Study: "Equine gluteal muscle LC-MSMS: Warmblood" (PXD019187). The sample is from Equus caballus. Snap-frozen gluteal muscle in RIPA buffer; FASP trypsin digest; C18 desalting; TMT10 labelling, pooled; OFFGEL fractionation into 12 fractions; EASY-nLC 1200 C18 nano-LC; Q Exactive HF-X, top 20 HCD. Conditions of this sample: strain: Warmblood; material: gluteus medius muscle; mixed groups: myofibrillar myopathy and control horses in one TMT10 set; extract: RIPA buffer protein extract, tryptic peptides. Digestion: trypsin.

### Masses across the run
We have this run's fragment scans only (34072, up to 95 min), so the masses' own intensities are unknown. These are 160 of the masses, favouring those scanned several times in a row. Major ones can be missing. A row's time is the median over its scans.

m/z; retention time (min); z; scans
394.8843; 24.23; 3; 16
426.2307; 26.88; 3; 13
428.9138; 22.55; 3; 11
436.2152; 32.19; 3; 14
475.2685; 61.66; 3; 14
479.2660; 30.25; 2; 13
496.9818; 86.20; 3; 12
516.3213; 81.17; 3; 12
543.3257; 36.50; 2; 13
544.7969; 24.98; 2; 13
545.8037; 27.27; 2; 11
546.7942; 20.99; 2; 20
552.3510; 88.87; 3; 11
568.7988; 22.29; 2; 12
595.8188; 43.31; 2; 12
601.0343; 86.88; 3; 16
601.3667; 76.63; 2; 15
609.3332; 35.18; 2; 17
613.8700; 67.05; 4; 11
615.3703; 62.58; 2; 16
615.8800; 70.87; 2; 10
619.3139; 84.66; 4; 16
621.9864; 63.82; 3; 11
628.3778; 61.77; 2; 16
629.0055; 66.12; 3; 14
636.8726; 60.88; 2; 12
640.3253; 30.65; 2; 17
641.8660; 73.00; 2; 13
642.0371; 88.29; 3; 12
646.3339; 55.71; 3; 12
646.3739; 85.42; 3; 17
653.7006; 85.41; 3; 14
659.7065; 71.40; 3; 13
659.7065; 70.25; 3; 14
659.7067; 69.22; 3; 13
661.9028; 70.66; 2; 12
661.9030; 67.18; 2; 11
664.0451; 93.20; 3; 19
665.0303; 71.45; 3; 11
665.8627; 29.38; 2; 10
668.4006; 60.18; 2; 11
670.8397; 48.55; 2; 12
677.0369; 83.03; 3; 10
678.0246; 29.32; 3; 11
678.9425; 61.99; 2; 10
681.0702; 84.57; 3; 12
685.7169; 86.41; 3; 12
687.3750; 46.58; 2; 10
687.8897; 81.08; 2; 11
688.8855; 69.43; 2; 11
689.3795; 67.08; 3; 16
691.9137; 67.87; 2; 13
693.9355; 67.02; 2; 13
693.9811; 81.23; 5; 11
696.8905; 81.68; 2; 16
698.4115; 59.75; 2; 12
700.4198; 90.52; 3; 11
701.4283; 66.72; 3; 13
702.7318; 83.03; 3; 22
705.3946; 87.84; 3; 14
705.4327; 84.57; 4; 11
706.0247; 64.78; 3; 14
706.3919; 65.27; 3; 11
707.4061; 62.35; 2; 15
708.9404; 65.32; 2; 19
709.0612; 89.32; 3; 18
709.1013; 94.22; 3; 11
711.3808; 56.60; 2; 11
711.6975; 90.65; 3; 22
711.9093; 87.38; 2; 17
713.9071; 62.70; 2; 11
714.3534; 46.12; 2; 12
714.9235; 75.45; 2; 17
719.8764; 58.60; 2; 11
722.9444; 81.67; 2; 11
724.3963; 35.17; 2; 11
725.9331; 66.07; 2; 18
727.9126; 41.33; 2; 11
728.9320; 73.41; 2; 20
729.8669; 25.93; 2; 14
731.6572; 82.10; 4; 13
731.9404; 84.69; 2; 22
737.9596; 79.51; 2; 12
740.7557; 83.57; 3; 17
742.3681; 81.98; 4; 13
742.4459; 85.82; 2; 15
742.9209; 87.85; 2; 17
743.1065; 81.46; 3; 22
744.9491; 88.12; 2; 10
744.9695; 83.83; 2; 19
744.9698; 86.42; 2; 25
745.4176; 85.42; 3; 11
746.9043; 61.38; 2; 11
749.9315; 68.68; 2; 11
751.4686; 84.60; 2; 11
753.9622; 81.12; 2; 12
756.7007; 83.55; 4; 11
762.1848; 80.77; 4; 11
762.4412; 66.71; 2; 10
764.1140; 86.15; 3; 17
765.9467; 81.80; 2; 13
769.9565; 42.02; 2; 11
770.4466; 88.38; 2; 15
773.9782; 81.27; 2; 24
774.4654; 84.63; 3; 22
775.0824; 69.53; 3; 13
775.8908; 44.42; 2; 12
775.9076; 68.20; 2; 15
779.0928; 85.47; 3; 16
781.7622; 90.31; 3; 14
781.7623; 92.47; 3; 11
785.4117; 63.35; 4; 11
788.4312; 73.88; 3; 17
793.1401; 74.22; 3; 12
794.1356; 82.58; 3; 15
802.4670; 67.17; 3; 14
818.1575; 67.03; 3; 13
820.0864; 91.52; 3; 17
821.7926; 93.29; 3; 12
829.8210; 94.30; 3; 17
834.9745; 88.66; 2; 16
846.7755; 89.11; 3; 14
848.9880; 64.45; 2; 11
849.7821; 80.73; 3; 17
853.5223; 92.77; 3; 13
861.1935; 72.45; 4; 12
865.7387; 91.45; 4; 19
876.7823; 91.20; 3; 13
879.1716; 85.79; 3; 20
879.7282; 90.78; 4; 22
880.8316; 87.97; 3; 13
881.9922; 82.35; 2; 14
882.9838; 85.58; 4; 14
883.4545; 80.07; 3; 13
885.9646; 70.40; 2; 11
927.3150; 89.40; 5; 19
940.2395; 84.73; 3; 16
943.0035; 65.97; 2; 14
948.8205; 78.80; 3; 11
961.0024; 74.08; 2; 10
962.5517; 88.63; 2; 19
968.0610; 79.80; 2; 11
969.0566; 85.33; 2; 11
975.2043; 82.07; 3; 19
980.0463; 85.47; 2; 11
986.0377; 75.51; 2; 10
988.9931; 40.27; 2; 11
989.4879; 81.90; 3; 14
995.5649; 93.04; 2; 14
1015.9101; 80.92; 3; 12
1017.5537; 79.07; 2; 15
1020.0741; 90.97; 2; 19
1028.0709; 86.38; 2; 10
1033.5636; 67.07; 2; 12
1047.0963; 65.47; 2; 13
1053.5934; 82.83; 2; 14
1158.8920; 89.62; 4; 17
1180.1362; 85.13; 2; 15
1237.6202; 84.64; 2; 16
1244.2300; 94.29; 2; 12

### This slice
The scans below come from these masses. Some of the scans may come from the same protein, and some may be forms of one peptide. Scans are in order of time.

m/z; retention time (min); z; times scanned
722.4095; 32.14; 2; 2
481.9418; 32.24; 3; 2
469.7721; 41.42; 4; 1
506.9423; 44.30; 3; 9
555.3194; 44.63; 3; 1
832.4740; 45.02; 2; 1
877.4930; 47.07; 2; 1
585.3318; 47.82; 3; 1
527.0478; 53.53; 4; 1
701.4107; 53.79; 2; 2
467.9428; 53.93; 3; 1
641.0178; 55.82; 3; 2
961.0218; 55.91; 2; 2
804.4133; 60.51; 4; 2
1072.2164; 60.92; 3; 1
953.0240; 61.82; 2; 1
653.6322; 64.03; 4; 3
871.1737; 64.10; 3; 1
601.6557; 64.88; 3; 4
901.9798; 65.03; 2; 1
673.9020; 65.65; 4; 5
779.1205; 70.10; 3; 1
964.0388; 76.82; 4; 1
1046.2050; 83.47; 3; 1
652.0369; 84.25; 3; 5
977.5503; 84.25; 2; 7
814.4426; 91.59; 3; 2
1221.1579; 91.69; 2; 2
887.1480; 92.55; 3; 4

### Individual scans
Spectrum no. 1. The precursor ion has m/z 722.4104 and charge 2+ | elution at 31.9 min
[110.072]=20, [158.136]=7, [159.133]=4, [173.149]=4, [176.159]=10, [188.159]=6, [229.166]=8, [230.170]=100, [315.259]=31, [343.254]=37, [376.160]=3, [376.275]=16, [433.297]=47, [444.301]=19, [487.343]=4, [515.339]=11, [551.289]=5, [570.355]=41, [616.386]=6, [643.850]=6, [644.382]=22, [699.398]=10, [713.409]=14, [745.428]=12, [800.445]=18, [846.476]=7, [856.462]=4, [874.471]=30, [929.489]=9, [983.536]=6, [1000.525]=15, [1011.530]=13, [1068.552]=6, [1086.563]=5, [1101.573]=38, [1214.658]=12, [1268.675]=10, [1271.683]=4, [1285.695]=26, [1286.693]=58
Candidate: [TMT6plex]-ITAETEHGK[TMT6plex] - firm, 99%
Protein: Myosin-7 (MYH7, Q8MJU9)
Peaks accounted for: {"imm H": 110.072, "cleaved tag": 230.170, "a1": 315.259, "b1": 343.254, "y1": 376.275, "y2": 433.297, "b2": 444.301, "a3": 487.343, "b3": 515.339, "y8^2": 551.289, "y3": 570.355, "a4": 616.386, "b4": 644.382, "y4": 699.398, "precursor-H2O^2": 713.409, "b5": 745.428, "y5": 800.445, "a6": 846.476, "b6-H2O": 856.462, "b6": 874.471, "y6": 929.489, "a7": 983.536, "y7": 1000.525, "b7": 1011.530, "b8": 1068.552, "y8": 1101.573}

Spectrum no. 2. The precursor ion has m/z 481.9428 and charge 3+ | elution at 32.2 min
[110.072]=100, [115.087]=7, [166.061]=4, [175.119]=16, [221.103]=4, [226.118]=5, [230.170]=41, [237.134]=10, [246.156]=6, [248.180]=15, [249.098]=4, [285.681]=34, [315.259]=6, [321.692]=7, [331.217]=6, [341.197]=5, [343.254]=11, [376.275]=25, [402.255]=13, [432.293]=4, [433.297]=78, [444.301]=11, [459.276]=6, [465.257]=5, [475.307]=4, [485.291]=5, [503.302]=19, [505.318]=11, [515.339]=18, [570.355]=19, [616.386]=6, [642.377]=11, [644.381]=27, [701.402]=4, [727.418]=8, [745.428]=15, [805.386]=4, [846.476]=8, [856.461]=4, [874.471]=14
The same neutral mass as scan 1, at another charge and at about the same time. Recurring here: scan 1's b2, b3, b4, b5, b6, y1, y2 and y3.
Candidate: [TMT6plex]-ITAETEHGK[TMT6plex] - firm, 99%
Protein: Myosin-7 (MYH7, Q8MJU9)
Peaks accounted for: {"imm H": 110.072, "cleaved tag": 230.170, "y3^2": 285.681, "a1": 315.259, "y4-H2O^2": 341.197, "b1": 343.254, "y1": 376.275, "y2": 433.297, "b2": 444.301, "b3": 515.339, "y3": 570.355, "a4": 616.386, "b4": 644.381, "b5-H2O": 727.418, "b5": 745.428, "a6": 846.476, "b6-H2O": 856.461, "b6": 874.471}

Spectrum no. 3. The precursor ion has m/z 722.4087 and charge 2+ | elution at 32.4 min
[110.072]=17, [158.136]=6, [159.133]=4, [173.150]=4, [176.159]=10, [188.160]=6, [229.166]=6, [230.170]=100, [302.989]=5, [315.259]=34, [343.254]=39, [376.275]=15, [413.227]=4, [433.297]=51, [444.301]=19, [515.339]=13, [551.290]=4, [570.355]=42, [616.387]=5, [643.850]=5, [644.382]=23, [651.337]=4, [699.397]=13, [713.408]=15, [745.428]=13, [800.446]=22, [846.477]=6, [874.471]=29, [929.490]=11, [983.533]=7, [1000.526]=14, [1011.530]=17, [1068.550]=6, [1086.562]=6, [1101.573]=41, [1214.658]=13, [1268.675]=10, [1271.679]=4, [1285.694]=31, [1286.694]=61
The same precursor as scan 1 and at about the same time. Shared peaks include that scan's y2, y3, y4, y5, y6, y7, y8 and y8^2.
Candidate: [TMT6plex]-ITAETEHGK[TMT6plex] - firm, 99%
Protein: Myosin-7 (MYH7, Q8MJU9)
Peaks accounted for: {"imm H": 110.072, "cleaved tag": 230.170, "a1": 315.259, "b1": 343.254, "y1": 376.275, "y2": 433.297, "b2": 444.301, "b3": 515.339, "y8^2": 551.290, "y3": 570.355, "a4": 616.387, "b4": 644.382, "y4": 699.397, "precursor-H2O^2": 713.408, "b5": 745.428, "y5": 800.446, "a6": 846.477, "b6": 874.471, "y6": 929.490, "a7": 983.533, "y7": 1000.526, "b7": 1011.530, "b8": 1068.550, "y8": 1101.573}

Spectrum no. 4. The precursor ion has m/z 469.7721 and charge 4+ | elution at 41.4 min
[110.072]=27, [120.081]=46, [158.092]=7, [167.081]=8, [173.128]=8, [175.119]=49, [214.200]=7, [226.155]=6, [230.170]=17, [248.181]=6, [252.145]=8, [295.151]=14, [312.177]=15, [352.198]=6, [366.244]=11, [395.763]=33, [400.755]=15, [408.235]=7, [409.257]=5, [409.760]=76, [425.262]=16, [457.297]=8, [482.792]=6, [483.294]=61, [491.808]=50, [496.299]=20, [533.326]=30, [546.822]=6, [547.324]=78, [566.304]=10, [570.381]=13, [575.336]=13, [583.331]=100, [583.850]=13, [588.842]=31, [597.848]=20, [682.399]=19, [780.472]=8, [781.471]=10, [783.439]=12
Candidate: [TMT6plex]-K[TMT6plex]GSSFQTVSALHR - firm, 99%
Protein: Myosin-7 (MYH7, Q8MJU9)
Peaks accounted for: {"imm H": 110.072, "imm F": 120.081, "y1-NH3": 158.092, "y1": 175.119, "cleaved tag": 230.170, "y2-NH3": 295.151, "y2": 312.177, "b3^2": 366.244, "b4-H2O^2": 400.755, "y3-NH3": 408.235, "b4^2": 409.760, "y3": 425.262, "b5^2": 483.294, "y4": 496.299, "b6^2": 547.324, "y5-NH3": 566.304, "y5": 583.331, "b7-H2O^2": 588.842, "b7^2": 597.848, "y6": 682.399, "y7": 783.439}

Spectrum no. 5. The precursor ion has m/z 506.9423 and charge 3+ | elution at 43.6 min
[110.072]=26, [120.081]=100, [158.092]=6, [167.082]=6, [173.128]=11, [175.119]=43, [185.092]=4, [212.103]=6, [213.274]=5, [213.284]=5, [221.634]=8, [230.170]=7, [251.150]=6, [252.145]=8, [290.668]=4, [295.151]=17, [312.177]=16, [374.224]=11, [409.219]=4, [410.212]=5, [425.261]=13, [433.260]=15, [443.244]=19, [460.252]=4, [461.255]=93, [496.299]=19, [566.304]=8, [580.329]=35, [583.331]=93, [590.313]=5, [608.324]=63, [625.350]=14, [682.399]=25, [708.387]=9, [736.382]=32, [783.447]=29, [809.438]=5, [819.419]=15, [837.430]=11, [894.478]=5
Compared with scan 4, the neutral mass is about 357.25 Da lighter. Recurring here: scan 4's y1, y2, y3, y4, y5, y6 and y7.
Candidate: [TMT6plex]-GSSFQTVSALHR - firm, 99%
Protein: Myosin-7 (MYH7, Q8MJU9)
Peaks accounted for: {"imm H": 110.072, "imm F": 120.081, "y1-NH3": 158.092, "y1": 175.119, "cleaved tag": 230.170, "LH internal": 251.150, "y2-NH3": 295.151, "y2": 312.177, "b2": 374.224, "SALH internal": 409.219, "y3": 425.261, "a3": 433.260, "b3-H2O": 443.244, "b3": 461.255, "y4": 496.299, "y5-NH3": 566.304, "a4": 580.329, "y5": 583.331, "b4-H2O": 590.313, "b4": 608.324, "y6": 682.399, "a5": 708.387, "b5": 736.382, "y7": 783.447, "a6": 809.438, "b6-H2O": 819.419, "b6": 837.430, "y8-NH3": 894.478}

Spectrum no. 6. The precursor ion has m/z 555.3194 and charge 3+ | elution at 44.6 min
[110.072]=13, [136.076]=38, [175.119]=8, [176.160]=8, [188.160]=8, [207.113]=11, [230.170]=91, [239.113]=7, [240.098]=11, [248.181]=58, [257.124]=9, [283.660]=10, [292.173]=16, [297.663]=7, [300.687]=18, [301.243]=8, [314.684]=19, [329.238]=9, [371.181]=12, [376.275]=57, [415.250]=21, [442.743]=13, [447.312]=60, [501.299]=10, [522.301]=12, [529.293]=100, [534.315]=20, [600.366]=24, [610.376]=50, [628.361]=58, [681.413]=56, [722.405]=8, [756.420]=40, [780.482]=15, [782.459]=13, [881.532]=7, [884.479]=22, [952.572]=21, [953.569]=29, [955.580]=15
Candidate: [TMT6plex]-GQNVQQVAYAK[TMT6plex] - firm, 99%
Protein: Myosin-7 (MYH7, Q8MJU9)
Peaks accounted for: {"imm Y": 136.076, "cleaved tag": 230.170, "QQ internal": 257.124, "y1": 376.275, "b2": 415.250, "y2": 447.312, "a3": 501.299, "b3": 529.293, "a4": 600.366, "y3": 610.376, "b4": 628.361, "y4": 681.413, "b5": 756.420, "y5": 780.482, "b6": 884.479}

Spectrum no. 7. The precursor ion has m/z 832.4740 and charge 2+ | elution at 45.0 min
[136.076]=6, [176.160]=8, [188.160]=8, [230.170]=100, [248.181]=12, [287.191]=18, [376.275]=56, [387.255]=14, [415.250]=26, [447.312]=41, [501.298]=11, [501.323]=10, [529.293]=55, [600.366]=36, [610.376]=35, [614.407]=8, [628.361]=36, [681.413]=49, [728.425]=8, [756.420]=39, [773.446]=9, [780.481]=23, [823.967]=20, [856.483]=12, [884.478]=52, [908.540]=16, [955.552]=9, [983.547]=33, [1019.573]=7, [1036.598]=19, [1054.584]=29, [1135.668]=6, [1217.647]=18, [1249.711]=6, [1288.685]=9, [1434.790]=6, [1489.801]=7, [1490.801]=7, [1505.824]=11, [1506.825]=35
Same neutral mass as scan 6, in a different charge state and at about the same time. Recurring here: that scan's b4, b5, b6, y1, y2, y3, y4 and y5.
Candidate: [TMT6plex]-GQNVQQVAYAK[TMT6plex] - firm, 99%
Protein: Myosin-7 (MYH7, Q8MJU9)
Peaks accounted for: {"imm Y": 136.076, "cleaved tag": 230.170, "b1": 287.191, "y1": 376.275, "a2": 387.255, "b2": 415.250, "y2": 447.312, "a3": 501.298, "b3": 529.293, "a4": 600.366, "y3": 610.376, "b4": 628.361, "y4": 681.413, "a5": 728.425, "b5": 756.420, "y5": 780.481, "precursor-NH3^2": 823.967, "a6": 856.483, "b6": 884.478, "y6": 908.540, "a7": 955.552, "b7": 983.547, "y7-NH3": 1019.573, "y7": 1036.598, "b8": 1054.584, "y8": 1135.668, "b9": 1217.647, "y9": 1249.711, "b10": 1288.685}

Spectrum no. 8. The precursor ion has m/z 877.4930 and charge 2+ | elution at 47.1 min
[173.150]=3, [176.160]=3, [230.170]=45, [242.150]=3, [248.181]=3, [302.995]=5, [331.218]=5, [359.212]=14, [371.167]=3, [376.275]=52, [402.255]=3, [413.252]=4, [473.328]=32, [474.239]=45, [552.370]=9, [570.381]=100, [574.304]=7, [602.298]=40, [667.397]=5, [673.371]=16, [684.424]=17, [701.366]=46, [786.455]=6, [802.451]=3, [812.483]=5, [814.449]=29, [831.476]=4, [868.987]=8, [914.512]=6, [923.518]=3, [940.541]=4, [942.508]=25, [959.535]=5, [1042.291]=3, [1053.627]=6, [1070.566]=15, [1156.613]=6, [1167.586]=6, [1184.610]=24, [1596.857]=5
Candidate: [TMT6plex]-EDQVLQQNPPK[TMT6plex] - firm, 99%
Protein: Myosin-7 (MYH7, Q8MJU9)
Peaks accounted for: {"cleaved tag": 230.170, "LQ internal": 242.150, "a1": 331.218, "b1": 359.212, "QQN internal": 371.167, "y1": 376.275, "y2": 473.328, "b2": 474.239, "y3-H2O": 552.370, "y3": 570.381, "a3": 574.304, "b3": 602.298, "y4-NH3": 667.397, "a4": 673.371, "y4": 684.424, "b4": 701.366, "a5": 786.455, "y5": 812.483, "b5": 814.449, "precursor-NH3^2": 868.987, "a6": 914.512, "y6-NH3": 923.518, "y6": 940.541, "b6": 942.508, "y7": 1053.627, "b7": 1070.566, "a8": 1156.613, "b8-NH3": 1167.586, "b8": 1184.610}

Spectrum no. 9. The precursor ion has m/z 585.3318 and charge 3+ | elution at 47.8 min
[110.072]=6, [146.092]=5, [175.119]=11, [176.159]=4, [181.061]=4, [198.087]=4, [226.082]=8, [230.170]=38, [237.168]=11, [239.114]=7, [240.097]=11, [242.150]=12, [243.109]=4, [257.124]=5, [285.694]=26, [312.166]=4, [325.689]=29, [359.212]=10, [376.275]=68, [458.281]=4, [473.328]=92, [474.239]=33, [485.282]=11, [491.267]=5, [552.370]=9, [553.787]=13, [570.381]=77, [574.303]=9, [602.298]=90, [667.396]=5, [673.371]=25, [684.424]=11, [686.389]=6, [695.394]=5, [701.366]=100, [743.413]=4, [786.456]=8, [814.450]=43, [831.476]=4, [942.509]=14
Same neutral mass as scan 8, at another charge. The peaks in common include that scan's b3, b4, b5, b6, y1, y2, y3 and y4.
Candidate: [TMT6plex]-EDQVLQQNPPK[TMT6plex] - firm, 99%
Protein: Myosin-7 (MYH7, Q8MJU9)
Peaks accounted for: {"cleaved tag": 230.170, "y2^2": 237.168, "LQ internal": 242.150, "QN internal": 243.109, "QQ internal": 257.124, "y3^2": 285.694, "b1": 359.212, "y1": 376.275, "y2": 473.328, "b2": 474.239, "y3-H2O": 552.370, "y3": 570.381, "a3": 574.303, "b3": 602.298, "y4-NH3": 667.396, "a4": 673.371, "y4": 684.424, "b4": 701.366, "a5": 786.456, "b5": 814.450, "b6": 942.509}

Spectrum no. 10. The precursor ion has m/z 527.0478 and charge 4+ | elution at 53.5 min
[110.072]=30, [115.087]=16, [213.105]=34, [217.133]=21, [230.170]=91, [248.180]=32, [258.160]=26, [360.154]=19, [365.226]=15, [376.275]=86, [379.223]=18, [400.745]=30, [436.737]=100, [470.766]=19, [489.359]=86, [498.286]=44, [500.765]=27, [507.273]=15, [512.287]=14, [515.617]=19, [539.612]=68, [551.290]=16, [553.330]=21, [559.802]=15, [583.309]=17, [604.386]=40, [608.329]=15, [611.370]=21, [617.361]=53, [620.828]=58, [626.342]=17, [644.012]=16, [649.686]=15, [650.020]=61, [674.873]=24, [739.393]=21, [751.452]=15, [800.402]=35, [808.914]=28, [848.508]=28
Candidate: [TMT6plex]-ERLEDQTRPFDLK[TMT6plex] - firm, 99%
Protein: Myosin-7 (MYH7, Q8MJU9)
Peaks accounted for: {"cleaved tag": 230.170, "b2^2": 258.160, "PFD internal": 360.154, "y1": 376.275, "b4^2": 379.223, "b5^2": 436.737, "y2": 489.359, "b2-NH3": 498.286, "b6^2": 500.765, "b11^3": 539.612, "b7^2": 551.290, "y7^2": 553.330, "y3": 604.386, "b3-NH3": 611.370, "y8^2": 617.361, "b8-NH3^2": 620.828, "y9^2": 674.873, "y10^2": 739.393, "y4": 751.452, "b11-NH3^2": 800.402, "b11^2": 808.914, "y5": 848.508}

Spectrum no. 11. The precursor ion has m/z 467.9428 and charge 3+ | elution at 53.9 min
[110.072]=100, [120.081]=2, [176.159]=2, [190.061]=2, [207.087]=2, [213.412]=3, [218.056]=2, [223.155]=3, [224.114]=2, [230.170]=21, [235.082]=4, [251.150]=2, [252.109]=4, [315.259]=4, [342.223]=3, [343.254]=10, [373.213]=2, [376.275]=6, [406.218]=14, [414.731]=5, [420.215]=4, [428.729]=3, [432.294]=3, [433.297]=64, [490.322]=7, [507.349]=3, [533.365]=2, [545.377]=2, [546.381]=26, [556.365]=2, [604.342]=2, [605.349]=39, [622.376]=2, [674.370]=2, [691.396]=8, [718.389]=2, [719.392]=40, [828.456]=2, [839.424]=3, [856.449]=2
Candidate: [TMT6plex]-LFDNHLGK[TMT6plex] - firm, 99%
Protein: Myosin-7 (MYH7, Q8MJU9)
Peaks accounted for: {"imm H": 110.072, "imm F": 120.081, "HL-CO internal": 223.155, "NH-CO internal": 224.114, "cleaved tag": 230.170, "HL internal": 251.150, "NH internal": 252.109, "a1": 315.259, "y4^2": 342.223, "b1": 343.254, "y1": 376.275, "b5-NH3^2": 420.215, "b5^2": 428.729, "y2": 433.297, "b2": 490.322, "y3": 546.381, "b3": 605.349, "a4": 691.396, "b4": 719.392, "a5": 828.456, "b5-NH3": 839.424, "b5": 856.449}

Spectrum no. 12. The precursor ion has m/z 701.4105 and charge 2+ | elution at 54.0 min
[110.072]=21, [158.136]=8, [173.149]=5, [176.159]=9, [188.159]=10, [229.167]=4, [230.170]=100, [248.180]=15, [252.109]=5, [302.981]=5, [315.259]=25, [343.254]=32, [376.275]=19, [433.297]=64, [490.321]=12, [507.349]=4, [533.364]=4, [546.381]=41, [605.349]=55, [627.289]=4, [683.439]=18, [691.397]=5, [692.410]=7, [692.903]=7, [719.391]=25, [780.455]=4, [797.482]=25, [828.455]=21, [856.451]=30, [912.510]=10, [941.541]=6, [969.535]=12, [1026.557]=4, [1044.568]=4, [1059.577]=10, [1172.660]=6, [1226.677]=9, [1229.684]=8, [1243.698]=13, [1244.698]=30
Same neutral mass as scan 11, in a different charge state and at about the same time. The peaks in common include that scan's b1, b2, b3, b4, b5, y1, y2 and y3.
Candidate: [TMT6plex]-LFDNHLGK[TMT6plex] - firm, 99%
Protein: Myosin-7 (MYH7, Q8MJU9)
Peaks accounted for: {"imm H": 110.072, "cleaved tag": 230.170, "NH internal": 252.109, "a1": 315.259, "b1": 343.254, "y1": 376.275, "y2": 433.297, "b2": 490.321, "y3": 546.381, "b3": 605.349, "y4": 683.439, "a4": 691.397, "precursor-H2O^2": 692.410, "precursor-NH3^2": 692.903, "b4": 719.391, "y5-NH3": 780.455, "y5": 797.482, "a5": 828.455, "b5": 856.451, "y6": 912.510, "a6": 941.541, "b6": 969.535, "b7": 1026.557, "y7": 1059.577}

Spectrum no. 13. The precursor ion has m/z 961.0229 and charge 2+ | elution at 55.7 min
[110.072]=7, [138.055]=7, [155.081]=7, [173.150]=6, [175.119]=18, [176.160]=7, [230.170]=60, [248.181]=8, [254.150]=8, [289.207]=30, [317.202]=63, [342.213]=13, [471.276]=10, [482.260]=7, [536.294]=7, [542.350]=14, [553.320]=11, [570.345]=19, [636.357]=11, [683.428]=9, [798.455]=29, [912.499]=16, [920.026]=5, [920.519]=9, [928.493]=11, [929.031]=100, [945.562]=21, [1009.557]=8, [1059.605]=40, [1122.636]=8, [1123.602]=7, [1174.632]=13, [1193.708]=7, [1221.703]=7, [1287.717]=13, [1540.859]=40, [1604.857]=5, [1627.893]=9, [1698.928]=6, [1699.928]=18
Candidate: [TMT6plex]-SPGVIDNPLVM[Oxidation]HQLR - firm, 99%
Protein: Myosin-7 (MYH7, Q8MJU9)
Peaks accounted for: {"imm H": 110.072, "y1": 175.119, "cleaved tag": 230.170, "PGV internal": 254.150, "a1": 289.207, "b1": 317.202, "b3": 471.276, "PGVID internal": 482.260, "y4-NH3": 536.294, "a4": 542.350, "y4": 553.320, "b4": 570.345, "y5-CH4SO": 636.357, "b5": 683.428, "b6": 798.455, "b7": 912.499, "precursor-CH4SO^2": 929.031, "y8-CH4SO": 945.562, "b8": 1009.557, "y9-CH4SO": 1059.605, "b9": 1122.636, "y9": 1123.602, "y10-CH4SO": 1174.632, "a10": 1193.708, "b10": 1221.703, "y11-CH4SO": 1287.717, "y14-CH4SO": 1540.859, "y14": 1604.857}

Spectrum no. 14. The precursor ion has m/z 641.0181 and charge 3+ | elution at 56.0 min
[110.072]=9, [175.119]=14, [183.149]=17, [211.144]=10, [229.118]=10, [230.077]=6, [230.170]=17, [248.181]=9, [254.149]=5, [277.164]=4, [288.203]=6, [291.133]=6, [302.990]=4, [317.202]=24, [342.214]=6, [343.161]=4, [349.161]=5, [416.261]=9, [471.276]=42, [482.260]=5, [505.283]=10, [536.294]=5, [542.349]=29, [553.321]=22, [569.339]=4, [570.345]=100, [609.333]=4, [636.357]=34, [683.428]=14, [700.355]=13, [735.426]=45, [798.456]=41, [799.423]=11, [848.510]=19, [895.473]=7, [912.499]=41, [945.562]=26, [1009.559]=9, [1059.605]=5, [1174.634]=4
Same neutral mass as scan 13, in a different charge state and at about the same time. Shared peaks include scan 13's b3, b4, b5, b6, b7, b8, y1 and y4.
Candidate: [TMT6plex]-SPGVIDNPLVM[Oxidation]HQLR - firm, 99%
Protein: Myosin-7 (MYH7, Q8MJU9)
Peaks accounted for: {"imm H": 110.072, "y1": 175.119, "PL-CO internal": 183.149, "PL internal": 211.144, "ID internal": 229.118, "DN internal": 230.077, "cleaved tag": 230.170, "PGV internal": 254.149, "y4^2": 277.164, "y2": 288.203, "b1": 317.202, "IDN internal": 343.161, "y3": 416.261, "b3": 471.276, "PGVID internal": 482.260, "y8^2": 505.283, "y4-NH3": 536.294, "a4": 542.349, "y4": 553.321, "b4": 570.345, "y5-CH4SO": 636.357, "b5": 683.428, "y5": 700.355, "y6-CH4SO": 735.426, "b6": 798.456, "y6": 799.423, "y7-CH4SO": 848.510, "b7-NH3": 895.473, "b7": 912.499, "y8-CH4SO": 945.562, "b8": 1009.559, "y9-CH4SO": 1059.605, "y10-CH4SO": 1174.634}

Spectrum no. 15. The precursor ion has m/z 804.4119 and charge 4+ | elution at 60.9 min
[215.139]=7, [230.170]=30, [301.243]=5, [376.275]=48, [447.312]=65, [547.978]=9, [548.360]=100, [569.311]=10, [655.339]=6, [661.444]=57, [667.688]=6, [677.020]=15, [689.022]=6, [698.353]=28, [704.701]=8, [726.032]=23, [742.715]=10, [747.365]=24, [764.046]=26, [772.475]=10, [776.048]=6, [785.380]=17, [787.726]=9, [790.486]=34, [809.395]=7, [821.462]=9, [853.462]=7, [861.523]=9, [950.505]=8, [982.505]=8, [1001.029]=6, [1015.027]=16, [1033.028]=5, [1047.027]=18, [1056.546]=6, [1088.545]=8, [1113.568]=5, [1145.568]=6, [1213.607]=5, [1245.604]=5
Candidate: [TMT6plex]-VK[TMT6plex]EM[Oxidation]TERLEDEEEM[Oxidation]NAELTAK[TMT6plex] - firm, 99%
Protein: Myosin-7 (MYH7, Q8MJU9)
Peaks accounted for: {"LT internal": 215.139, "cleaved tag": 230.170, "a1": 301.243, "y1": 376.275, "y2": 447.312, "y3": 548.360, "b10^3": 569.311, "b12^3": 655.339, "y4": 661.444, "b13^3": 698.353, "b14^3": 747.365, "y5-H2O": 772.475, "b15^3": 785.380, "y5": 790.486, "b10^2": 853.462, "y6": 861.523, "b12^2": 982.505, "b13^2": 1047.027}

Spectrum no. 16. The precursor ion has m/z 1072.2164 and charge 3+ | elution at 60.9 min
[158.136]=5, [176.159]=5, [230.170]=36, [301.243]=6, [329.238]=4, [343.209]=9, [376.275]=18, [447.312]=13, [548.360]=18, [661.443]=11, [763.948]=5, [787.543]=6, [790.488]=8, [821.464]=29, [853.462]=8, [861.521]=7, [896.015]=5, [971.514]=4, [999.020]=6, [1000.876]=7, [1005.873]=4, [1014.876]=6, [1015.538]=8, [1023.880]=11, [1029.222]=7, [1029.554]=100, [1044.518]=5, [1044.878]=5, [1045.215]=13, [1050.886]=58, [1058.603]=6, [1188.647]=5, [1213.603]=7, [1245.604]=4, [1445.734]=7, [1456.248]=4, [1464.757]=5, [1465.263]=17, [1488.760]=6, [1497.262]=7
Same neutral mass as scan 15, in a different charge state and at about the same time. Shared peaks include scan 15's b10^2, y1, y2, y3, y4, y5 and y6.
Candidate: [TMT6plex]-VK[TMT6plex]EM[Oxidation]TERLEDEEEM[Oxidation]NAELTAK[TMT6plex] - good, 90%
Protein: Myosin-7 (MYH7, Q8MJU9)
Peaks accounted for: {"cleaved tag": 230.170, "a1": 301.243, "b1": 329.238, "y1": 376.275, "y2": 447.312, "y3": 548.360, "y4": 661.443, "a3": 787.543, "y5": 790.488, "b10^2": 853.462, "y6": 861.521, "precursor-CH4SO^3": 1050.886, "y8-CH4SO": 1058.603, "y11-CH4SO": 1445.734}

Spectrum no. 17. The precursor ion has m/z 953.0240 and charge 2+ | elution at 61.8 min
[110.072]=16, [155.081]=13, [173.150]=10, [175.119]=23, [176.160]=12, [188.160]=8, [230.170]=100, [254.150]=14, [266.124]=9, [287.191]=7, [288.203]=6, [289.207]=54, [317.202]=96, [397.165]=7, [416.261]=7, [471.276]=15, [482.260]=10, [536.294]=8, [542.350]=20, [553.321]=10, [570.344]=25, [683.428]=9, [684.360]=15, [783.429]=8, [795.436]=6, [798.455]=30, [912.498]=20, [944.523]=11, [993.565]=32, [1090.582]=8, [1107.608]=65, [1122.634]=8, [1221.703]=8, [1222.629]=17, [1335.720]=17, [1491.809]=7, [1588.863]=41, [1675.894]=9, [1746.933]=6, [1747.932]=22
Against scan 13, the neutral mass is about 16.00 Da lighter. Recurring here: scan 13's b4, b5, b6, b7, b9, b10, y1 and y4. Moved by the same mass: scan 13's y9 to 1107.608, y14 to 1588.863.
Candidate: [TMT6plex]-SPGVIDNPLVMHQLR - firm, 99%
Protein: Myosin-7 (MYH7, Q8MJU9)
Peaks accounted for: {"imm H": 110.072, "PG internal": 155.081, "y1": 175.119, "cleaved tag": 230.170, "PGV internal": 254.150, "HQ internal": 266.124, "y2": 288.203, "a1": 289.207, "b1": 317.202, "MHQ internal": 397.165, "y3": 416.261, "b3": 471.276, "PGVID internal": 482.260, "y4-NH3": 536.294, "a4": 542.350, "y4": 553.321, "b4": 570.344, "b5": 683.428, "y5": 684.360, "y6": 783.429, "b6": 798.455, "b7": 912.498, "precursor-NH3^2": 944.523, "y8": 993.565, "y9-NH3": 1090.582, "y9": 1107.608, "b9": 1122.634, "b10": 1221.703, "y10": 1222.629, "y11": 1335.720, "y13": 1491.809, "y14": 1588.863}

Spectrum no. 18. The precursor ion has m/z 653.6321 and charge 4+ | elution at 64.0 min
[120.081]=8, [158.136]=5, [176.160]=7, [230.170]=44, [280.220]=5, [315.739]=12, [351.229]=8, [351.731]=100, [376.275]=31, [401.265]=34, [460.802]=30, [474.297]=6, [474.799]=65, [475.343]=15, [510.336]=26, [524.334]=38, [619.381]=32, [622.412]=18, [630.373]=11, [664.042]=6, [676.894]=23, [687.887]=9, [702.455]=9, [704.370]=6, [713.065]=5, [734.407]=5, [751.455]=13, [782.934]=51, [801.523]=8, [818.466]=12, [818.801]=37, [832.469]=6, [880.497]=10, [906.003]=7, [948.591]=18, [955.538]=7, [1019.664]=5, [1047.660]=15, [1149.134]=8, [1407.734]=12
Candidate: [TMT6plex]-K[TMT6plex]DVFVPDDK[TMT6plex]EEFVK[TMT6plex] - firm, 99%
Protein: Myosin-7 (MYH7, Q8MJU9)
Peaks accounted for: {"imm F": 120.081, "cleaved tag": 230.170, "b2^2": 351.731, "y1": 376.275, "b3^2": 401.265, "b4^2": 474.799, "y2": 475.343, "b5^2": 524.334, "y6^2": 619.381, "y3": 622.412, "b7^2": 630.373, "b11^3": 664.042, "y7^2": 676.894, "b8^2": 687.887, "b2": 702.455, "b12^3": 713.065, "y8^2": 734.407, "y4": 751.455, "y9^2": 782.934, "b3": 801.523, "y10^2": 832.469, "y5": 880.497, "y11^2": 906.003, "b4": 948.591, "y12^2": 955.538, "a5": 1019.664, "b5": 1047.660}

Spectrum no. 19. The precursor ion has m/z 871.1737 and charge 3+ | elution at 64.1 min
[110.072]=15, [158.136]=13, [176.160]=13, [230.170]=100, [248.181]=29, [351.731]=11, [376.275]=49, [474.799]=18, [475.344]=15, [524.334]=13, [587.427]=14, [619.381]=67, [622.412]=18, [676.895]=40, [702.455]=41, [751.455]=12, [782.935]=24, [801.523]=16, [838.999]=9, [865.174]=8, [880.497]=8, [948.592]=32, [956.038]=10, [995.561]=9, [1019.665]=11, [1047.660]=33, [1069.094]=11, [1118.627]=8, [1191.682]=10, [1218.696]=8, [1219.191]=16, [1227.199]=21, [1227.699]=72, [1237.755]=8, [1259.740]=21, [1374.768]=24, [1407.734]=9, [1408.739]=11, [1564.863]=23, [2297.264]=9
Same neutral mass as scan 18, in a different charge state and at about the same time. Shared peaks include that scan's y1, y2, y3, y4, y5, y6^2, y7^2 and y9^2.
Candidate: [TMT6plex]-K[TMT6plex]DVFVPDDK[TMT6plex]EEFVK[TMT6plex] - firm, 99%
Protein: Myosin-7 (MYH7, Q8MJU9)
Peaks accounted for: {"cleaved tag": 230.170, "b2^2": 351.731, "y1": 376.275, "b4^2": 474.799, "y2": 475.344, "b5^2": 524.334, "b1": 587.427, "y6^2": 619.381, "y3": 622.412, "y7^2": 676.895, "b2": 702.455, "y4": 751.455, "y9^2": 782.935, "b3": 801.523, "precursor-H2O^3": 865.174, "y5": 880.497, "b4": 948.592, "b11^2": 995.561, "a5": 1019.665, "b5": 1047.660, "b12^2": 1069.094, "b13^2": 1118.627, "y6": 1237.755, "b7": 1259.740, "b8": 1374.768, "y9": 1564.863}

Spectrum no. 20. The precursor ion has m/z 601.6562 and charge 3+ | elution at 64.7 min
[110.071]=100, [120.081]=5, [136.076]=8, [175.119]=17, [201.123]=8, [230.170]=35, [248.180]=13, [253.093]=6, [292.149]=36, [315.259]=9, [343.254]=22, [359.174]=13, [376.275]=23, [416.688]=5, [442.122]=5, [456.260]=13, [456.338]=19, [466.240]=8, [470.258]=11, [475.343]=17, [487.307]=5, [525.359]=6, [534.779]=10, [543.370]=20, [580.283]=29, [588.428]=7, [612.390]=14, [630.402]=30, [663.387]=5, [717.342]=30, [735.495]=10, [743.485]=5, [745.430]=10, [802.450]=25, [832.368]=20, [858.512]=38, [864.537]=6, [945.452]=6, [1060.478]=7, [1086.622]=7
Candidate: [TMT6plex]-LLSSLDIDHNQYR - firm, 99%
Protein: Myosin-7 (MYH7, Q8MJU9)
Peaks accounted for: {"imm H": 110.071, "imm Y": 136.076, "y1": 175.119, "LS internal": 201.123, "cleaved tag": 230.170, "DH internal": 253.093, "a1": 315.259, "b1": 343.254, "y5^2": 359.174, "y6^2": 416.688, "b2": 456.338, "y3": 466.240, "b3-H2O": 525.359, "b3": 543.370, "y4": 580.283, "b4-H2O": 612.390, "b4": 630.402, "y5": 717.342, "b5": 743.485, "y6": 832.368, "b6": 858.512, "y7": 945.452, "y8": 1060.478, "b8": 1086.622}

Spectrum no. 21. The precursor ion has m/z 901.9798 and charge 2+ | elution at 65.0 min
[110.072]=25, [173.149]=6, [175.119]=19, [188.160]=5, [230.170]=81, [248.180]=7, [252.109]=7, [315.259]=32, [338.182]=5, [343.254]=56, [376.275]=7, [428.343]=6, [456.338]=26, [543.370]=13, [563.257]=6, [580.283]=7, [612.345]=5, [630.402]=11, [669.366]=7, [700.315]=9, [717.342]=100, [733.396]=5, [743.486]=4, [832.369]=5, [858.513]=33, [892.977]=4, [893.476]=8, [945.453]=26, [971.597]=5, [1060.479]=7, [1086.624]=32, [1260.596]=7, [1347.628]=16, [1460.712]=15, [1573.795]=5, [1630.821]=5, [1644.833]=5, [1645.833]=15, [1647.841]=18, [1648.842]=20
Same neutral mass as scan 20, at another charge and at about the same time. Recurring here: that scan's b6, b8, y1, y4, y5, y6, y7 and y8.
Candidate: [TMT6plex]-LLSSLDIDHNQYR - firm, 99%
Protein: Myosin-7 (MYH7, Q8MJU9)
Peaks accounted for: {"imm H": 110.072, "y1": 175.119, "cleaved tag": 230.170, "HN internal": 252.109, "a1": 315.259, "y2": 338.182, "b1": 343.254, "a2": 428.343, "b2": 456.338, "b3": 543.370, "y4-NH3": 563.257, "y4": 580.283, "b9^2": 612.345, "b4": 630.402, "b10^2": 669.366, "y5-NH3": 700.315, "y5": 717.342, "b11^2": 733.396, "b5": 743.486, "y6": 832.369, "b6": 858.513, "precursor-H2O^2": 892.977, "precursor-NH3^2": 893.476, "y7": 945.453, "b7": 971.597, "y8": 1060.479, "b8": 1086.624, "y10": 1260.596, "y11": 1347.628, "y12": 1460.712}

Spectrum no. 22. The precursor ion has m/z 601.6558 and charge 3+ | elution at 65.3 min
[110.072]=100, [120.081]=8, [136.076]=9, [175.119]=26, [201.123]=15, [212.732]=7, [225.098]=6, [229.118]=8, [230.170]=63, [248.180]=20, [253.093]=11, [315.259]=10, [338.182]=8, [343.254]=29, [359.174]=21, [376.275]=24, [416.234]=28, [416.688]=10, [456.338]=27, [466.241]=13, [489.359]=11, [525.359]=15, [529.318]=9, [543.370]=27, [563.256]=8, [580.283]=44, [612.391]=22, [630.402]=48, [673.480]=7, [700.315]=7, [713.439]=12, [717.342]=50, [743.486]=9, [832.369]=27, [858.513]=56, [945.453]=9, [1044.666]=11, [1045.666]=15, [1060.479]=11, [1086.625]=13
The same neutral mass as scan 21, at another charge and at about the same time. Shared peaks include that scan's b8, y1, y2, y4, y5, y6, y7 and y8.
Candidate: [TMT6plex]-LLSSLDIDHNQYR - firm, 99%
Protein: Myosin-7 (MYH7, Q8MJU9)
Peaks accounted for: {"imm H": 110.072, "imm Y": 136.076, "y1": 175.119, "LS internal": 201.123, "DH-CO internal": 225.098, "LD internal": 229.118, "cleaved tag": 230.170, "DH internal": 253.093, "a1": 315.259, "y2": 338.182, "b1": 343.254, "y5^2": 359.174, "y6^2": 416.688, "b2": 456.338, "y3": 466.241, "b3-H2O": 525.359, "b3": 543.370, "y4-NH3": 563.256, "y4": 580.283, "b4-H2O": 612.391, "b4": 630.402, "y5-NH3": 700.315, "y5": 717.342, "b5": 743.486, "y6": 832.369, "b6": 858.513, "y7": 945.453, "y8": 1060.479, "b8": 1086.625}

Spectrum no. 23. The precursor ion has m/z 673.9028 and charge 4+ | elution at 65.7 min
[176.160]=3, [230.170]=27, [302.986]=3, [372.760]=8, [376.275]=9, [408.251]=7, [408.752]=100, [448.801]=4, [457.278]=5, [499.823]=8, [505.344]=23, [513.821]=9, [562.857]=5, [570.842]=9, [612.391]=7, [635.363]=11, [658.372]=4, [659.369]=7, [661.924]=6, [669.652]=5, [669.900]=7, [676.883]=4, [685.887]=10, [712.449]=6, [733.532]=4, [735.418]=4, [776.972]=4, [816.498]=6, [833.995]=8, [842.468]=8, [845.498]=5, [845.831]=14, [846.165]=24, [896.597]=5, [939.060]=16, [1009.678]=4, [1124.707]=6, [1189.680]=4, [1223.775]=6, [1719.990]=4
Candidate: [TMT6plex]-NK[TMT6plex]DPLNETVVDLYK[TMT6plex]K[TMT6plex] - firm, 99%
Protein: Myosin-7 (MYH7, Q8MJU9)
Peaks accounted for: {"cleaved tag": 230.170, "y1": 376.275, "b3^2": 408.752, "y3^2": 448.801, "b4^2": 457.278, "y4^2": 505.344, "b5^2": 513.821, "y5^2": 562.857, "b6^2": 570.842, "y6^2": 612.391, "b7^2": 635.363, "y7^2": 661.924, "precursor-NH3^4": 669.652, "precursor-NH3^4 isotope": 669.900, "b8-H2O^2": 676.883, "b8^2": 685.887, "y8^2": 712.449, "y2": 733.532, "b9^2": 735.418, "y9^2": 776.972, "b3": 816.498, "y10^2": 833.995, "b11^2": 842.468, "y3": 896.597, "y12^2": 939.060, "y4": 1009.678, "y5": 1124.707, "y6": 1223.775}

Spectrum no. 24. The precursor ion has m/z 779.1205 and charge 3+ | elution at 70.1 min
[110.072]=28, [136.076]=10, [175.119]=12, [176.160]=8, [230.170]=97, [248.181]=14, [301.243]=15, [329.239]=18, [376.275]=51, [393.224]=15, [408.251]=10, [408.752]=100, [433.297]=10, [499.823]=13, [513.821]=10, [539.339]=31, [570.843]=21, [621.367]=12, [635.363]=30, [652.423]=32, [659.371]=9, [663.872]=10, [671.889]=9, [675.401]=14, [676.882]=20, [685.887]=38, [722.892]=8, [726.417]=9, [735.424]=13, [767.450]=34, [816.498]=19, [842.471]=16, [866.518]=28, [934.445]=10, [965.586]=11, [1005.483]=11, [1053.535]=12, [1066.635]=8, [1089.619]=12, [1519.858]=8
Compared with scan 23, this peptide measures about 357.24 Da lighter. Shared peaks include that scan's b3^2, b5^2, b6^2, b7^2, b8^2, b9^2, b11^2 and y1. Moved by the same mass: scan 23's y4 to 652.423 (y3 here), y5 to 767.450 (y4 here), y6 to 866.518 (y5 here).
Candidate: [TMT6plex]-NK[TMT6plex]DPLNETVVDLYK[TMT6plex] - firm, 99%
Protein: Myosin-7 (MYH7, Q8MJU9)
Peaks accounted for: {"imm Y": 136.076, "cleaved tag": 230.170, "y1": 376.275, "b3^2": 408.752, "b5^2": 513.821, "y2": 539.339, "b6^2": 570.843, "b7^2": 635.363, "y3": 652.423, "b8-H2O^2": 676.882, "b8^2": 685.887, "b9-H2O^2": 726.417, "b9^2": 735.424, "y4": 767.450, "b3": 816.498, "b11^2": 842.471, "y5": 866.518, "y6": 965.586, "y7": 1066.635, "y11": 1519.858}

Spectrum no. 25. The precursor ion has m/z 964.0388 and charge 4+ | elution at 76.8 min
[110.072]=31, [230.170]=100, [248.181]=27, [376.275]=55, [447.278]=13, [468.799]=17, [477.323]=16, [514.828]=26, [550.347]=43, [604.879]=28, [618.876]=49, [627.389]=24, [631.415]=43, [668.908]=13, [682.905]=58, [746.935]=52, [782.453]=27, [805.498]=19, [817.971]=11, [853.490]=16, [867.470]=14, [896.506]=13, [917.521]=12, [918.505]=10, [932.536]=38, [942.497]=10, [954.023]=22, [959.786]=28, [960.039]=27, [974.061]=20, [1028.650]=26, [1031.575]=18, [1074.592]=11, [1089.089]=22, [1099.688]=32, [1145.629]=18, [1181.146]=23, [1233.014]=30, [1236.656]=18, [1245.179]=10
Candidate: [TMT6plex]-K[TMT6plex]ALQEAHQQALDDLQAEEDK[TMT6plex]VNTLTK[TMT6plex] - firm, 99%
Protein: Myosin-7 (MYH7, Q8MJU9)
Peaks accounted for: {"imm H": 110.072, "cleaved tag": 230.170, "y1": 376.275, "y2": 477.323, "b5^2": 514.828, "b6^2": 550.347, "b7^2": 618.876, "y7^2": 631.415, "b8^2": 682.905, "b9^2": 746.935, "b10^2": 782.453, "y5": 805.498, "y10^2": 817.971, "y11^2": 853.490, "b12^2": 896.506, "y12^2": 917.521, "y21^3": 942.497, "b13^2": 954.023, "precursor-NH3^4": 959.786, "precursor-NH3^4 isotope": 960.039, "y13^2": 974.061, "b5": 1028.650, "y14^2": 1031.575, "b15^2": 1074.592, "y15^2": 1089.089, "b6": 1099.688, "y16^2": 1145.629, "y17^2": 1181.146, "y18-NH3^2": 1236.656, "y18^2": 1245.179}

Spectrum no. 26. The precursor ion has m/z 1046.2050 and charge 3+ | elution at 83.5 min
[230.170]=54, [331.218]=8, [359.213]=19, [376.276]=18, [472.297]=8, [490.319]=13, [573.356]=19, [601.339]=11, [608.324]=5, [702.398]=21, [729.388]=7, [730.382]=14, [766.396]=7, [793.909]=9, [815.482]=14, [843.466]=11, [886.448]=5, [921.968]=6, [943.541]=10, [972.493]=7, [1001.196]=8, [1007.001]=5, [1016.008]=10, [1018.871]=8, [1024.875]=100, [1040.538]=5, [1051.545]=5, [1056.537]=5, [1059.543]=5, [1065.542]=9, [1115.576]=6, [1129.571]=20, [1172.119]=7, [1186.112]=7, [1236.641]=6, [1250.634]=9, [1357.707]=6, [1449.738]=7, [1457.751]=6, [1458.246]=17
Candidate: [TMT6plex]-ELEEISERLEEAGGATSVQIEM[Oxidation]NK[TMT6plex] - firm, 99%
Protein: Myosin-7 (MYH7, Q8MJU9)
Peaks accounted for: {"cleaved tag": 230.170, "a1": 331.218, "b1": 359.213, "y1": 376.276, "b2": 472.297, "y2": 490.319, "y3-CH4SO": 573.356, "b3": 601.339, "b8^2": 608.324, "y4-CH4SO": 702.398, "b10^2": 729.388, "b4": 730.382, "y4": 766.396, "b11^2": 793.909, "y5-CH4SO": 815.482, "b5": 843.466, "b14^2": 886.448, "b15^2": 921.968, "y6-CH4SO": 943.541, "b16^2": 972.493, "b17-H2O^2": 1007.001, "b17^2": 1016.008, "precursor-CH4SO^3": 1024.875, "precursor-NH3^3": 1040.538, "b18-H2O^2": 1056.537, "b7": 1059.543, "b18^2": 1065.542, "b19^2": 1129.571, "b20^2": 1186.112, "b21^2": 1250.634}

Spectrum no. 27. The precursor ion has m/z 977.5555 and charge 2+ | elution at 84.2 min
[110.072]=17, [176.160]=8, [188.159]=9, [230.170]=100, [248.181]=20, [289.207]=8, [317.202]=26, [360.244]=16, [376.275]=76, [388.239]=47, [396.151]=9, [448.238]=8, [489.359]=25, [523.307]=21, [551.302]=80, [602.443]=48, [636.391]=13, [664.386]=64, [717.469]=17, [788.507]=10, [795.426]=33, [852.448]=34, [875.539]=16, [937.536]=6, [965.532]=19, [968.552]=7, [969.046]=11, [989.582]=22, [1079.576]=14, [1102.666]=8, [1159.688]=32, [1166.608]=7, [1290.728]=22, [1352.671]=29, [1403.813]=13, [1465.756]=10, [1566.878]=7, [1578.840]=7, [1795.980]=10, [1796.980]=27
Candidate: [TMT6plex]-SAYLMGLNSADLLK[TMT6plex] - firm, 99%
Protein: Myosin-7 (MYH7, Q8MJU9)
Peaks accounted for: {"cleaved tag": 230.170, "a1": 289.207, "b1": 317.202, "a2": 360.244, "y1": 376.275, "b2": 388.239, "y2": 489.359, "a3": 523.307, "b3": 551.302, "y3": 602.443, "a4": 636.391, "b4": 664.386, "y4": 717.469, "y5": 788.507, "b5": 795.426, "b6": 852.448, "y6": 875.539, "a7": 937.536, "b7": 965.532, "precursor-H2O^2": 968.552, "precursor-NH3^2": 969.046, "y7": 989.582, "b8": 1079.576, "y8": 1102.666, "y9": 1159.688, "b9": 1166.608, "y10": 1290.728, "b11": 1352.671, "y11": 1403.813, "b12": 1465.756, "y12": 1566.878, "b13": 1578.840}

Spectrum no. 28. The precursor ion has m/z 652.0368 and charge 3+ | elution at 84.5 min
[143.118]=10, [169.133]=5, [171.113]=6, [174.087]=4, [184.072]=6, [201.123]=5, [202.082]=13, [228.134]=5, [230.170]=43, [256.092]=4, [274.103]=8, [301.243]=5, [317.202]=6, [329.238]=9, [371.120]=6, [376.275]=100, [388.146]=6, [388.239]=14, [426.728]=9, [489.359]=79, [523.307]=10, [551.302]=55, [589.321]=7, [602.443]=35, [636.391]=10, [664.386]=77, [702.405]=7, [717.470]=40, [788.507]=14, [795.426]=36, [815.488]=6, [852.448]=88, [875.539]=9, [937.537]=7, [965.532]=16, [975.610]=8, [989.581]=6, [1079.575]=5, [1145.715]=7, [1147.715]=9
Same neutral mass as scan 27, in a different charge state and at about the same time. Recurring here: scan 27's b8, y1, y2, y3, y4, y5, y6 and y7.
Candidate: [TMT6plex]-SAYLMGLNSADLLK[TMT6plex] - firm, 99%
Protein: Myosin-7 (MYH7, Q8MJU9)
Peaks accounted for: {"GL-CO internal": 143.118, "GL internal": 171.113, "NS-CO internal": 174.087, "NS-H2O internal": 184.072, "NS internal": 202.082, "LN internal": 228.134, "cleaved tag": 230.170, "SAD-H2O internal": 256.092, "SAD internal": 274.103, "b1": 317.202, "y1": 376.275, "NSAD internal": 388.146, "b2": 388.239, "y2": 489.359, "a3": 523.307, "b3": 551.302, "y3": 602.443, "a4": 636.391, "b4": 664.386, "y11^2": 702.405, "y4": 717.470, "y5": 788.507, "b5": 795.426, "b6": 852.448, "y6": 875.539, "a7": 937.537, "b7": 965.532, "y7": 989.581, "b8": 1079.575}

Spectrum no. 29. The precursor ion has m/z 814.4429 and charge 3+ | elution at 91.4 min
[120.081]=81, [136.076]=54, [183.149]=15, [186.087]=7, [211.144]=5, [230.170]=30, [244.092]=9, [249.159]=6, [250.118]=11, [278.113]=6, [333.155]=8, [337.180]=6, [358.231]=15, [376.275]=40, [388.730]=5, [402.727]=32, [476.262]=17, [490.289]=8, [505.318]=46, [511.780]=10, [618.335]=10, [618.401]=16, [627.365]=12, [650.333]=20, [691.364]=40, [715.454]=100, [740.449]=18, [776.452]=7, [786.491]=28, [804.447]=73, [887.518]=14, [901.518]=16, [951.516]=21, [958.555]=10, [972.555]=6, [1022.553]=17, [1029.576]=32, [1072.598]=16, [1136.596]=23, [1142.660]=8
Candidate: [TMT6plex]-M[Oxidation]LSNLFANYLGADAPIEK[TMT6plex] - firm, 99%
Protein: Myosin-7 (MYH7, Q8MJU9)
Peaks accounted for: {"imm F": 120.081, "imm Y": 136.076, "PI-CO internal": 183.149, "AN internal": 186.087, "PI internal": 211.144, "cleaved tag": 230.170, "GAD internal": 244.092, "NY-CO internal": 250.118, "NY internal": 278.113, "FAN internal": 333.155, "y4^2": 358.231, "y1": 376.275, "b2": 490.289, "y2": 505.318, "y3": 618.401, "b4-CH4SO": 627.365, "b4": 691.364, "y4": 715.454, "b5-CH4SO": 740.449, "a5": 776.452, "y5": 786.491, "b5": 804.447, "b6-CH4SO": 887.518, "y6": 901.518, "b6": 951.516, "b7-CH4SO": 958.555, "y7": 972.555, "b7": 1022.553, "y8": 1029.576, "b8-CH4SO": 1072.598, "b8": 1136.596, "y9": 1142.660}

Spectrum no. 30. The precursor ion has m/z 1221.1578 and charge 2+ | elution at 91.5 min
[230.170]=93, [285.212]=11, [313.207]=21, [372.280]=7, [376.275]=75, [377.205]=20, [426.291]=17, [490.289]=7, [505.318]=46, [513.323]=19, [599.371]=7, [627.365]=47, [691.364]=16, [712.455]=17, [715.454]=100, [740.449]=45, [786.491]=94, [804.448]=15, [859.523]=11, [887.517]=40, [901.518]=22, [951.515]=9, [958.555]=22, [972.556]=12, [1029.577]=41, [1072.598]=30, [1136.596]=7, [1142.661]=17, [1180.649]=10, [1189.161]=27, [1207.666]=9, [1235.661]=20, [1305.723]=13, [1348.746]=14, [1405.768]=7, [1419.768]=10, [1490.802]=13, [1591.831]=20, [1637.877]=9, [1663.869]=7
Same neutral mass as scan 29, at another charge and at about the same time. The peaks in common include scan 29's y1, y2, y4, y5, y6, y7, y8 and y9.
Candidate: [TMT6plex]-M[Oxidation]LSNLFANYLGADAPIEK[TMT6plex] - firm, 99%
Protein: Myosin-7 (MYH7, Q8MJU9)
Peaks accounted for: {"cleaved tag": 230.170, "y1": 376.275, "b1": 377.205, "b2-CH4SO": 426.291, "b2": 490.289, "y2": 505.318, "b3-CH4SO": 513.323, "b4-CH4SO": 627.365, "b4": 691.364, "y4": 715.454, "b5-CH4SO": 740.449, "y5": 786.491, "b5": 804.448, "b6-CH4SO": 887.517, "y6": 901.518, "b6": 951.515, "b7-CH4SO": 958.555, "y7": 972.556, "y8": 1029.577, "b8-CH4SO": 1072.598, "b8": 1136.596, "y9": 1142.661, "precursor-CH4SO^2": 1189.161, "b9-CH4SO": 1235.661, "y10": 1305.723, "b10-CH4SO": 1348.746, "b11-CH4SO": 1405.768, "y11": 1419.768, "y12": 1490.802, "b13-CH4SO": 1591.831, "y13": 1637.877}

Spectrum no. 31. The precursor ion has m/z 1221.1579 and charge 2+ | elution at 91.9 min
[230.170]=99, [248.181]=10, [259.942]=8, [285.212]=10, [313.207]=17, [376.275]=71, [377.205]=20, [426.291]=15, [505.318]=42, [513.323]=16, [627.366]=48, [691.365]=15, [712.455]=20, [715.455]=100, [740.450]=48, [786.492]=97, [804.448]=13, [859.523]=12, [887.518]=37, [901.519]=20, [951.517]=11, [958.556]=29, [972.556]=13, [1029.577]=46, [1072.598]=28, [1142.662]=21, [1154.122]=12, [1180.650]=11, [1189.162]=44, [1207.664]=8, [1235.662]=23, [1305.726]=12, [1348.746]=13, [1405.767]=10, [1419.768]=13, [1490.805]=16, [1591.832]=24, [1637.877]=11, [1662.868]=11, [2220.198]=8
The same precursor as scan 30 and at about the same time. Recurring here: that scan's y6, y7, y8, y9, y10, y11, y12 and y13.
Candidate: [TMT6plex]-M[Oxidation]LSNLFANYLGADAPIEK[TMT6plex] - firm, 99%
Protein: Myosin-7 (MYH7, Q8MJU9)
Peaks accounted for: {"cleaved tag": 230.170, "y1": 376.275, "b1": 377.205, "b2-CH4SO": 426.291, "y2": 505.318, "b3-CH4SO": 513.323, "b4-CH4SO": 627.366, "b4": 691.365, "y4": 715.455, "b5-CH4SO": 740.450, "y5": 786.492, "b5": 804.448, "b6-CH4SO": 887.518, "y6": 901.519, "b6": 951.517, "b7-CH4SO": 958.556, "y7": 972.556, "y8": 1029.577, "b8-CH4SO": 1072.598, "y9": 1142.662, "precursor-CH4SO^2": 1189.162, "b9-CH4SO": 1235.662, "y10": 1305.726, "b10-CH4SO": 1348.746, "b11-CH4SO": 1405.767, "y11": 1419.768, "y12": 1490.805, "b13-CH4SO": 1591.832, "y13": 1637.877, "b14-CH4SO": 1662.868}

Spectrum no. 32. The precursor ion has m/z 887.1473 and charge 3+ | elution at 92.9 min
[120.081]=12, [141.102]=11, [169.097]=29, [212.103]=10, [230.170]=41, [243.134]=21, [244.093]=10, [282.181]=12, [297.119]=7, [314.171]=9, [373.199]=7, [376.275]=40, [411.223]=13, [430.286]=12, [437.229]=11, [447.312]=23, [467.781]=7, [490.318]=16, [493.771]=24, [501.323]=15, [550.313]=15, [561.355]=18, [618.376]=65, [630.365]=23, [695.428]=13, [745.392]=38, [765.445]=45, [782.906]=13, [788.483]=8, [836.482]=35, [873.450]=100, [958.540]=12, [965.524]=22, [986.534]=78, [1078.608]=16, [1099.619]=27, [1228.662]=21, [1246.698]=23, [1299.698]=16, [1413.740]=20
Candidate: [TMT6plex]-GTLEDQIIEANPALEAFGNAK[TMT6plex] - firm, 99%
Protein: Myosin-7 (MYH7, Q8MJU9)
Peaks accounted for: {"imm F": 120.081, "PA-CO internal": 141.102, "PA internal": 169.097, "NP internal": 212.103, "cleaved tag": 230.170, "LE internal": 243.134, "DQ internal": 244.093, "PAL internal": 282.181, "IEA internal": 314.171, "y1": 376.275, "PALE internal": 411.223, "y2-NH3": 430.286, "y2": 447.312, "b3": 501.323, "y3": 561.355, "y4": 618.376, "b4": 630.365, "b5": 745.392, "y5": 765.445, "y6": 836.482, "b6": 873.450, "a7": 958.540, "y7": 965.524, "b7": 986.534, "y8": 1078.608, "b8": 1099.619, "b9": 1228.662, "y10": 1246.698, "b10": 1299.698, "b11": 1413.740}

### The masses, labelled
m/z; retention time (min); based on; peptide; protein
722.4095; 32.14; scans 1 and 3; [TMT6plex]-ITAETEHGK[TMT6plex]; MYH7
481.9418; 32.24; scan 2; [TMT6plex]-ITAETEHGK[TMT6plex]; MYH7
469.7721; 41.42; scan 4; [TMT6plex]-K[TMT6plex]GSSFQTVSALHR; MYH7
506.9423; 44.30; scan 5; [TMT6plex]-GSSFQTVSALHR; MYH7
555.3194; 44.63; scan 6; [TMT6plex]-GQNVQQVAYAK[TMT6plex]; MYH7
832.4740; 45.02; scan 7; [TMT6plex]-GQNVQQVAYAK[TMT6plex]; MYH7
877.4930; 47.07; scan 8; [TMT6plex]-EDQVLQQNPPK[TMT6plex]; MYH7
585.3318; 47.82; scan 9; [TMT6plex]-EDQVLQQNPPK[TMT6plex]; MYH7
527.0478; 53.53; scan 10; [TMT6plex]-ERLEDQTRPFDLK[TMT6plex]; MYH7
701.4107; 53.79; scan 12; [TMT6plex]-LFDNHLGK[TMT6plex]; MYH7
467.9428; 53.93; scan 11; [TMT6plex]-LFDNHLGK[TMT6plex]; MYH7
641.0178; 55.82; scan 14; [TMT6plex]-SPGVIDNPLVM[Oxidation]HQLR; MYH7
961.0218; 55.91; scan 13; [TMT6plex]-SPGVIDNPLVM[Oxidation]HQLR; MYH7
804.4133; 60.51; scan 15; [TMT6plex]-VK[TMT6plex]EM[Oxidation]TERLEDEEEM[Oxidation]NAELTAK[TMT6plex]; MYH7
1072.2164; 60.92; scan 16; [TMT6plex]-VK[TMT6plex]EM[Oxidation]TERLEDEEEM[Oxidation]NAELTAK[TMT6plex]; MYH7
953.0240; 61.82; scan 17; [TMT6plex]-SPGVIDNPLVMHQLR; MYH7
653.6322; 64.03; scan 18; [TMT6plex]-K[TMT6plex]DVFVPDDK[TMT6plex]EEFVK[TMT6plex]; MYH7
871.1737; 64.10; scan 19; [TMT6plex]-K[TMT6plex]DVFVPDDK[TMT6plex]EEFVK[TMT6plex]; MYH7
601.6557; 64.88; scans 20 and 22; [TMT6plex]-LLSSLDIDHNQYR; MYH7
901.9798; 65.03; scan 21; [TMT6plex]-LLSSLDIDHNQYR; MYH7
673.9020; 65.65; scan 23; [TMT6plex]-NK[TMT6plex]DPLNETVVDLYK[TMT6plex]K[TMT6plex]; MYH7
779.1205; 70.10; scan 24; [TMT6plex]-NK[TMT6plex]DPLNETVVDLYK[TMT6plex]; MYH7
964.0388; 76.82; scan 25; [TMT6plex]-K[TMT6plex]ALQEAHQQALDDLQAEEDK[TMT6plex]VNTLTK[TMT6plex]; MYH7
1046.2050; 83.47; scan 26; [TMT6plex]-ELEEISERLEEAGGATSVQIEM[Oxidation]NK[TMT6plex]; MYH7
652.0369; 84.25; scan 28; [TMT6plex]-SAYLMGLNSADLLK[TMT6plex]; MYH7
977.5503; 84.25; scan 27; [TMT6plex]-SAYLMGLNSADLLK[TMT6plex]; MYH7
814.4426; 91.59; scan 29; [TMT6plex]-M[Oxidation]LSNLFANYLGADAPIEK[TMT6plex]; MYH7
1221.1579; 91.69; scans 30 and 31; [TMT6plex]-M[Oxidation]LSNLFANYLGADAPIEK[TMT6plex]; MYH7
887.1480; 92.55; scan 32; [TMT6plex]-GTLEDQIIEANPALEAFGNAK[TMT6plex]; MYH7

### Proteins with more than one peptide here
- Scans 1, 2, 3, 4, 5, 6, 7, 8, 9, 10, 11, 12, 13, 14, 15, 16, 17, 18, 19, 20, 21, 22, 23, 24, 25, 26, 27, 28, 29, 30, 31 and 32: 18 peptides of Myosin-7 (MYH7, Q8MJU9). These scans cover residues 22-48, 59-67, 73-83, 214-234, 384-397, 414-424, 552-559, 597-611, 616-633, 640-652, 680-694, 745-757, 919-939, 997-1022 and 1142-1165 of its 1935 residues.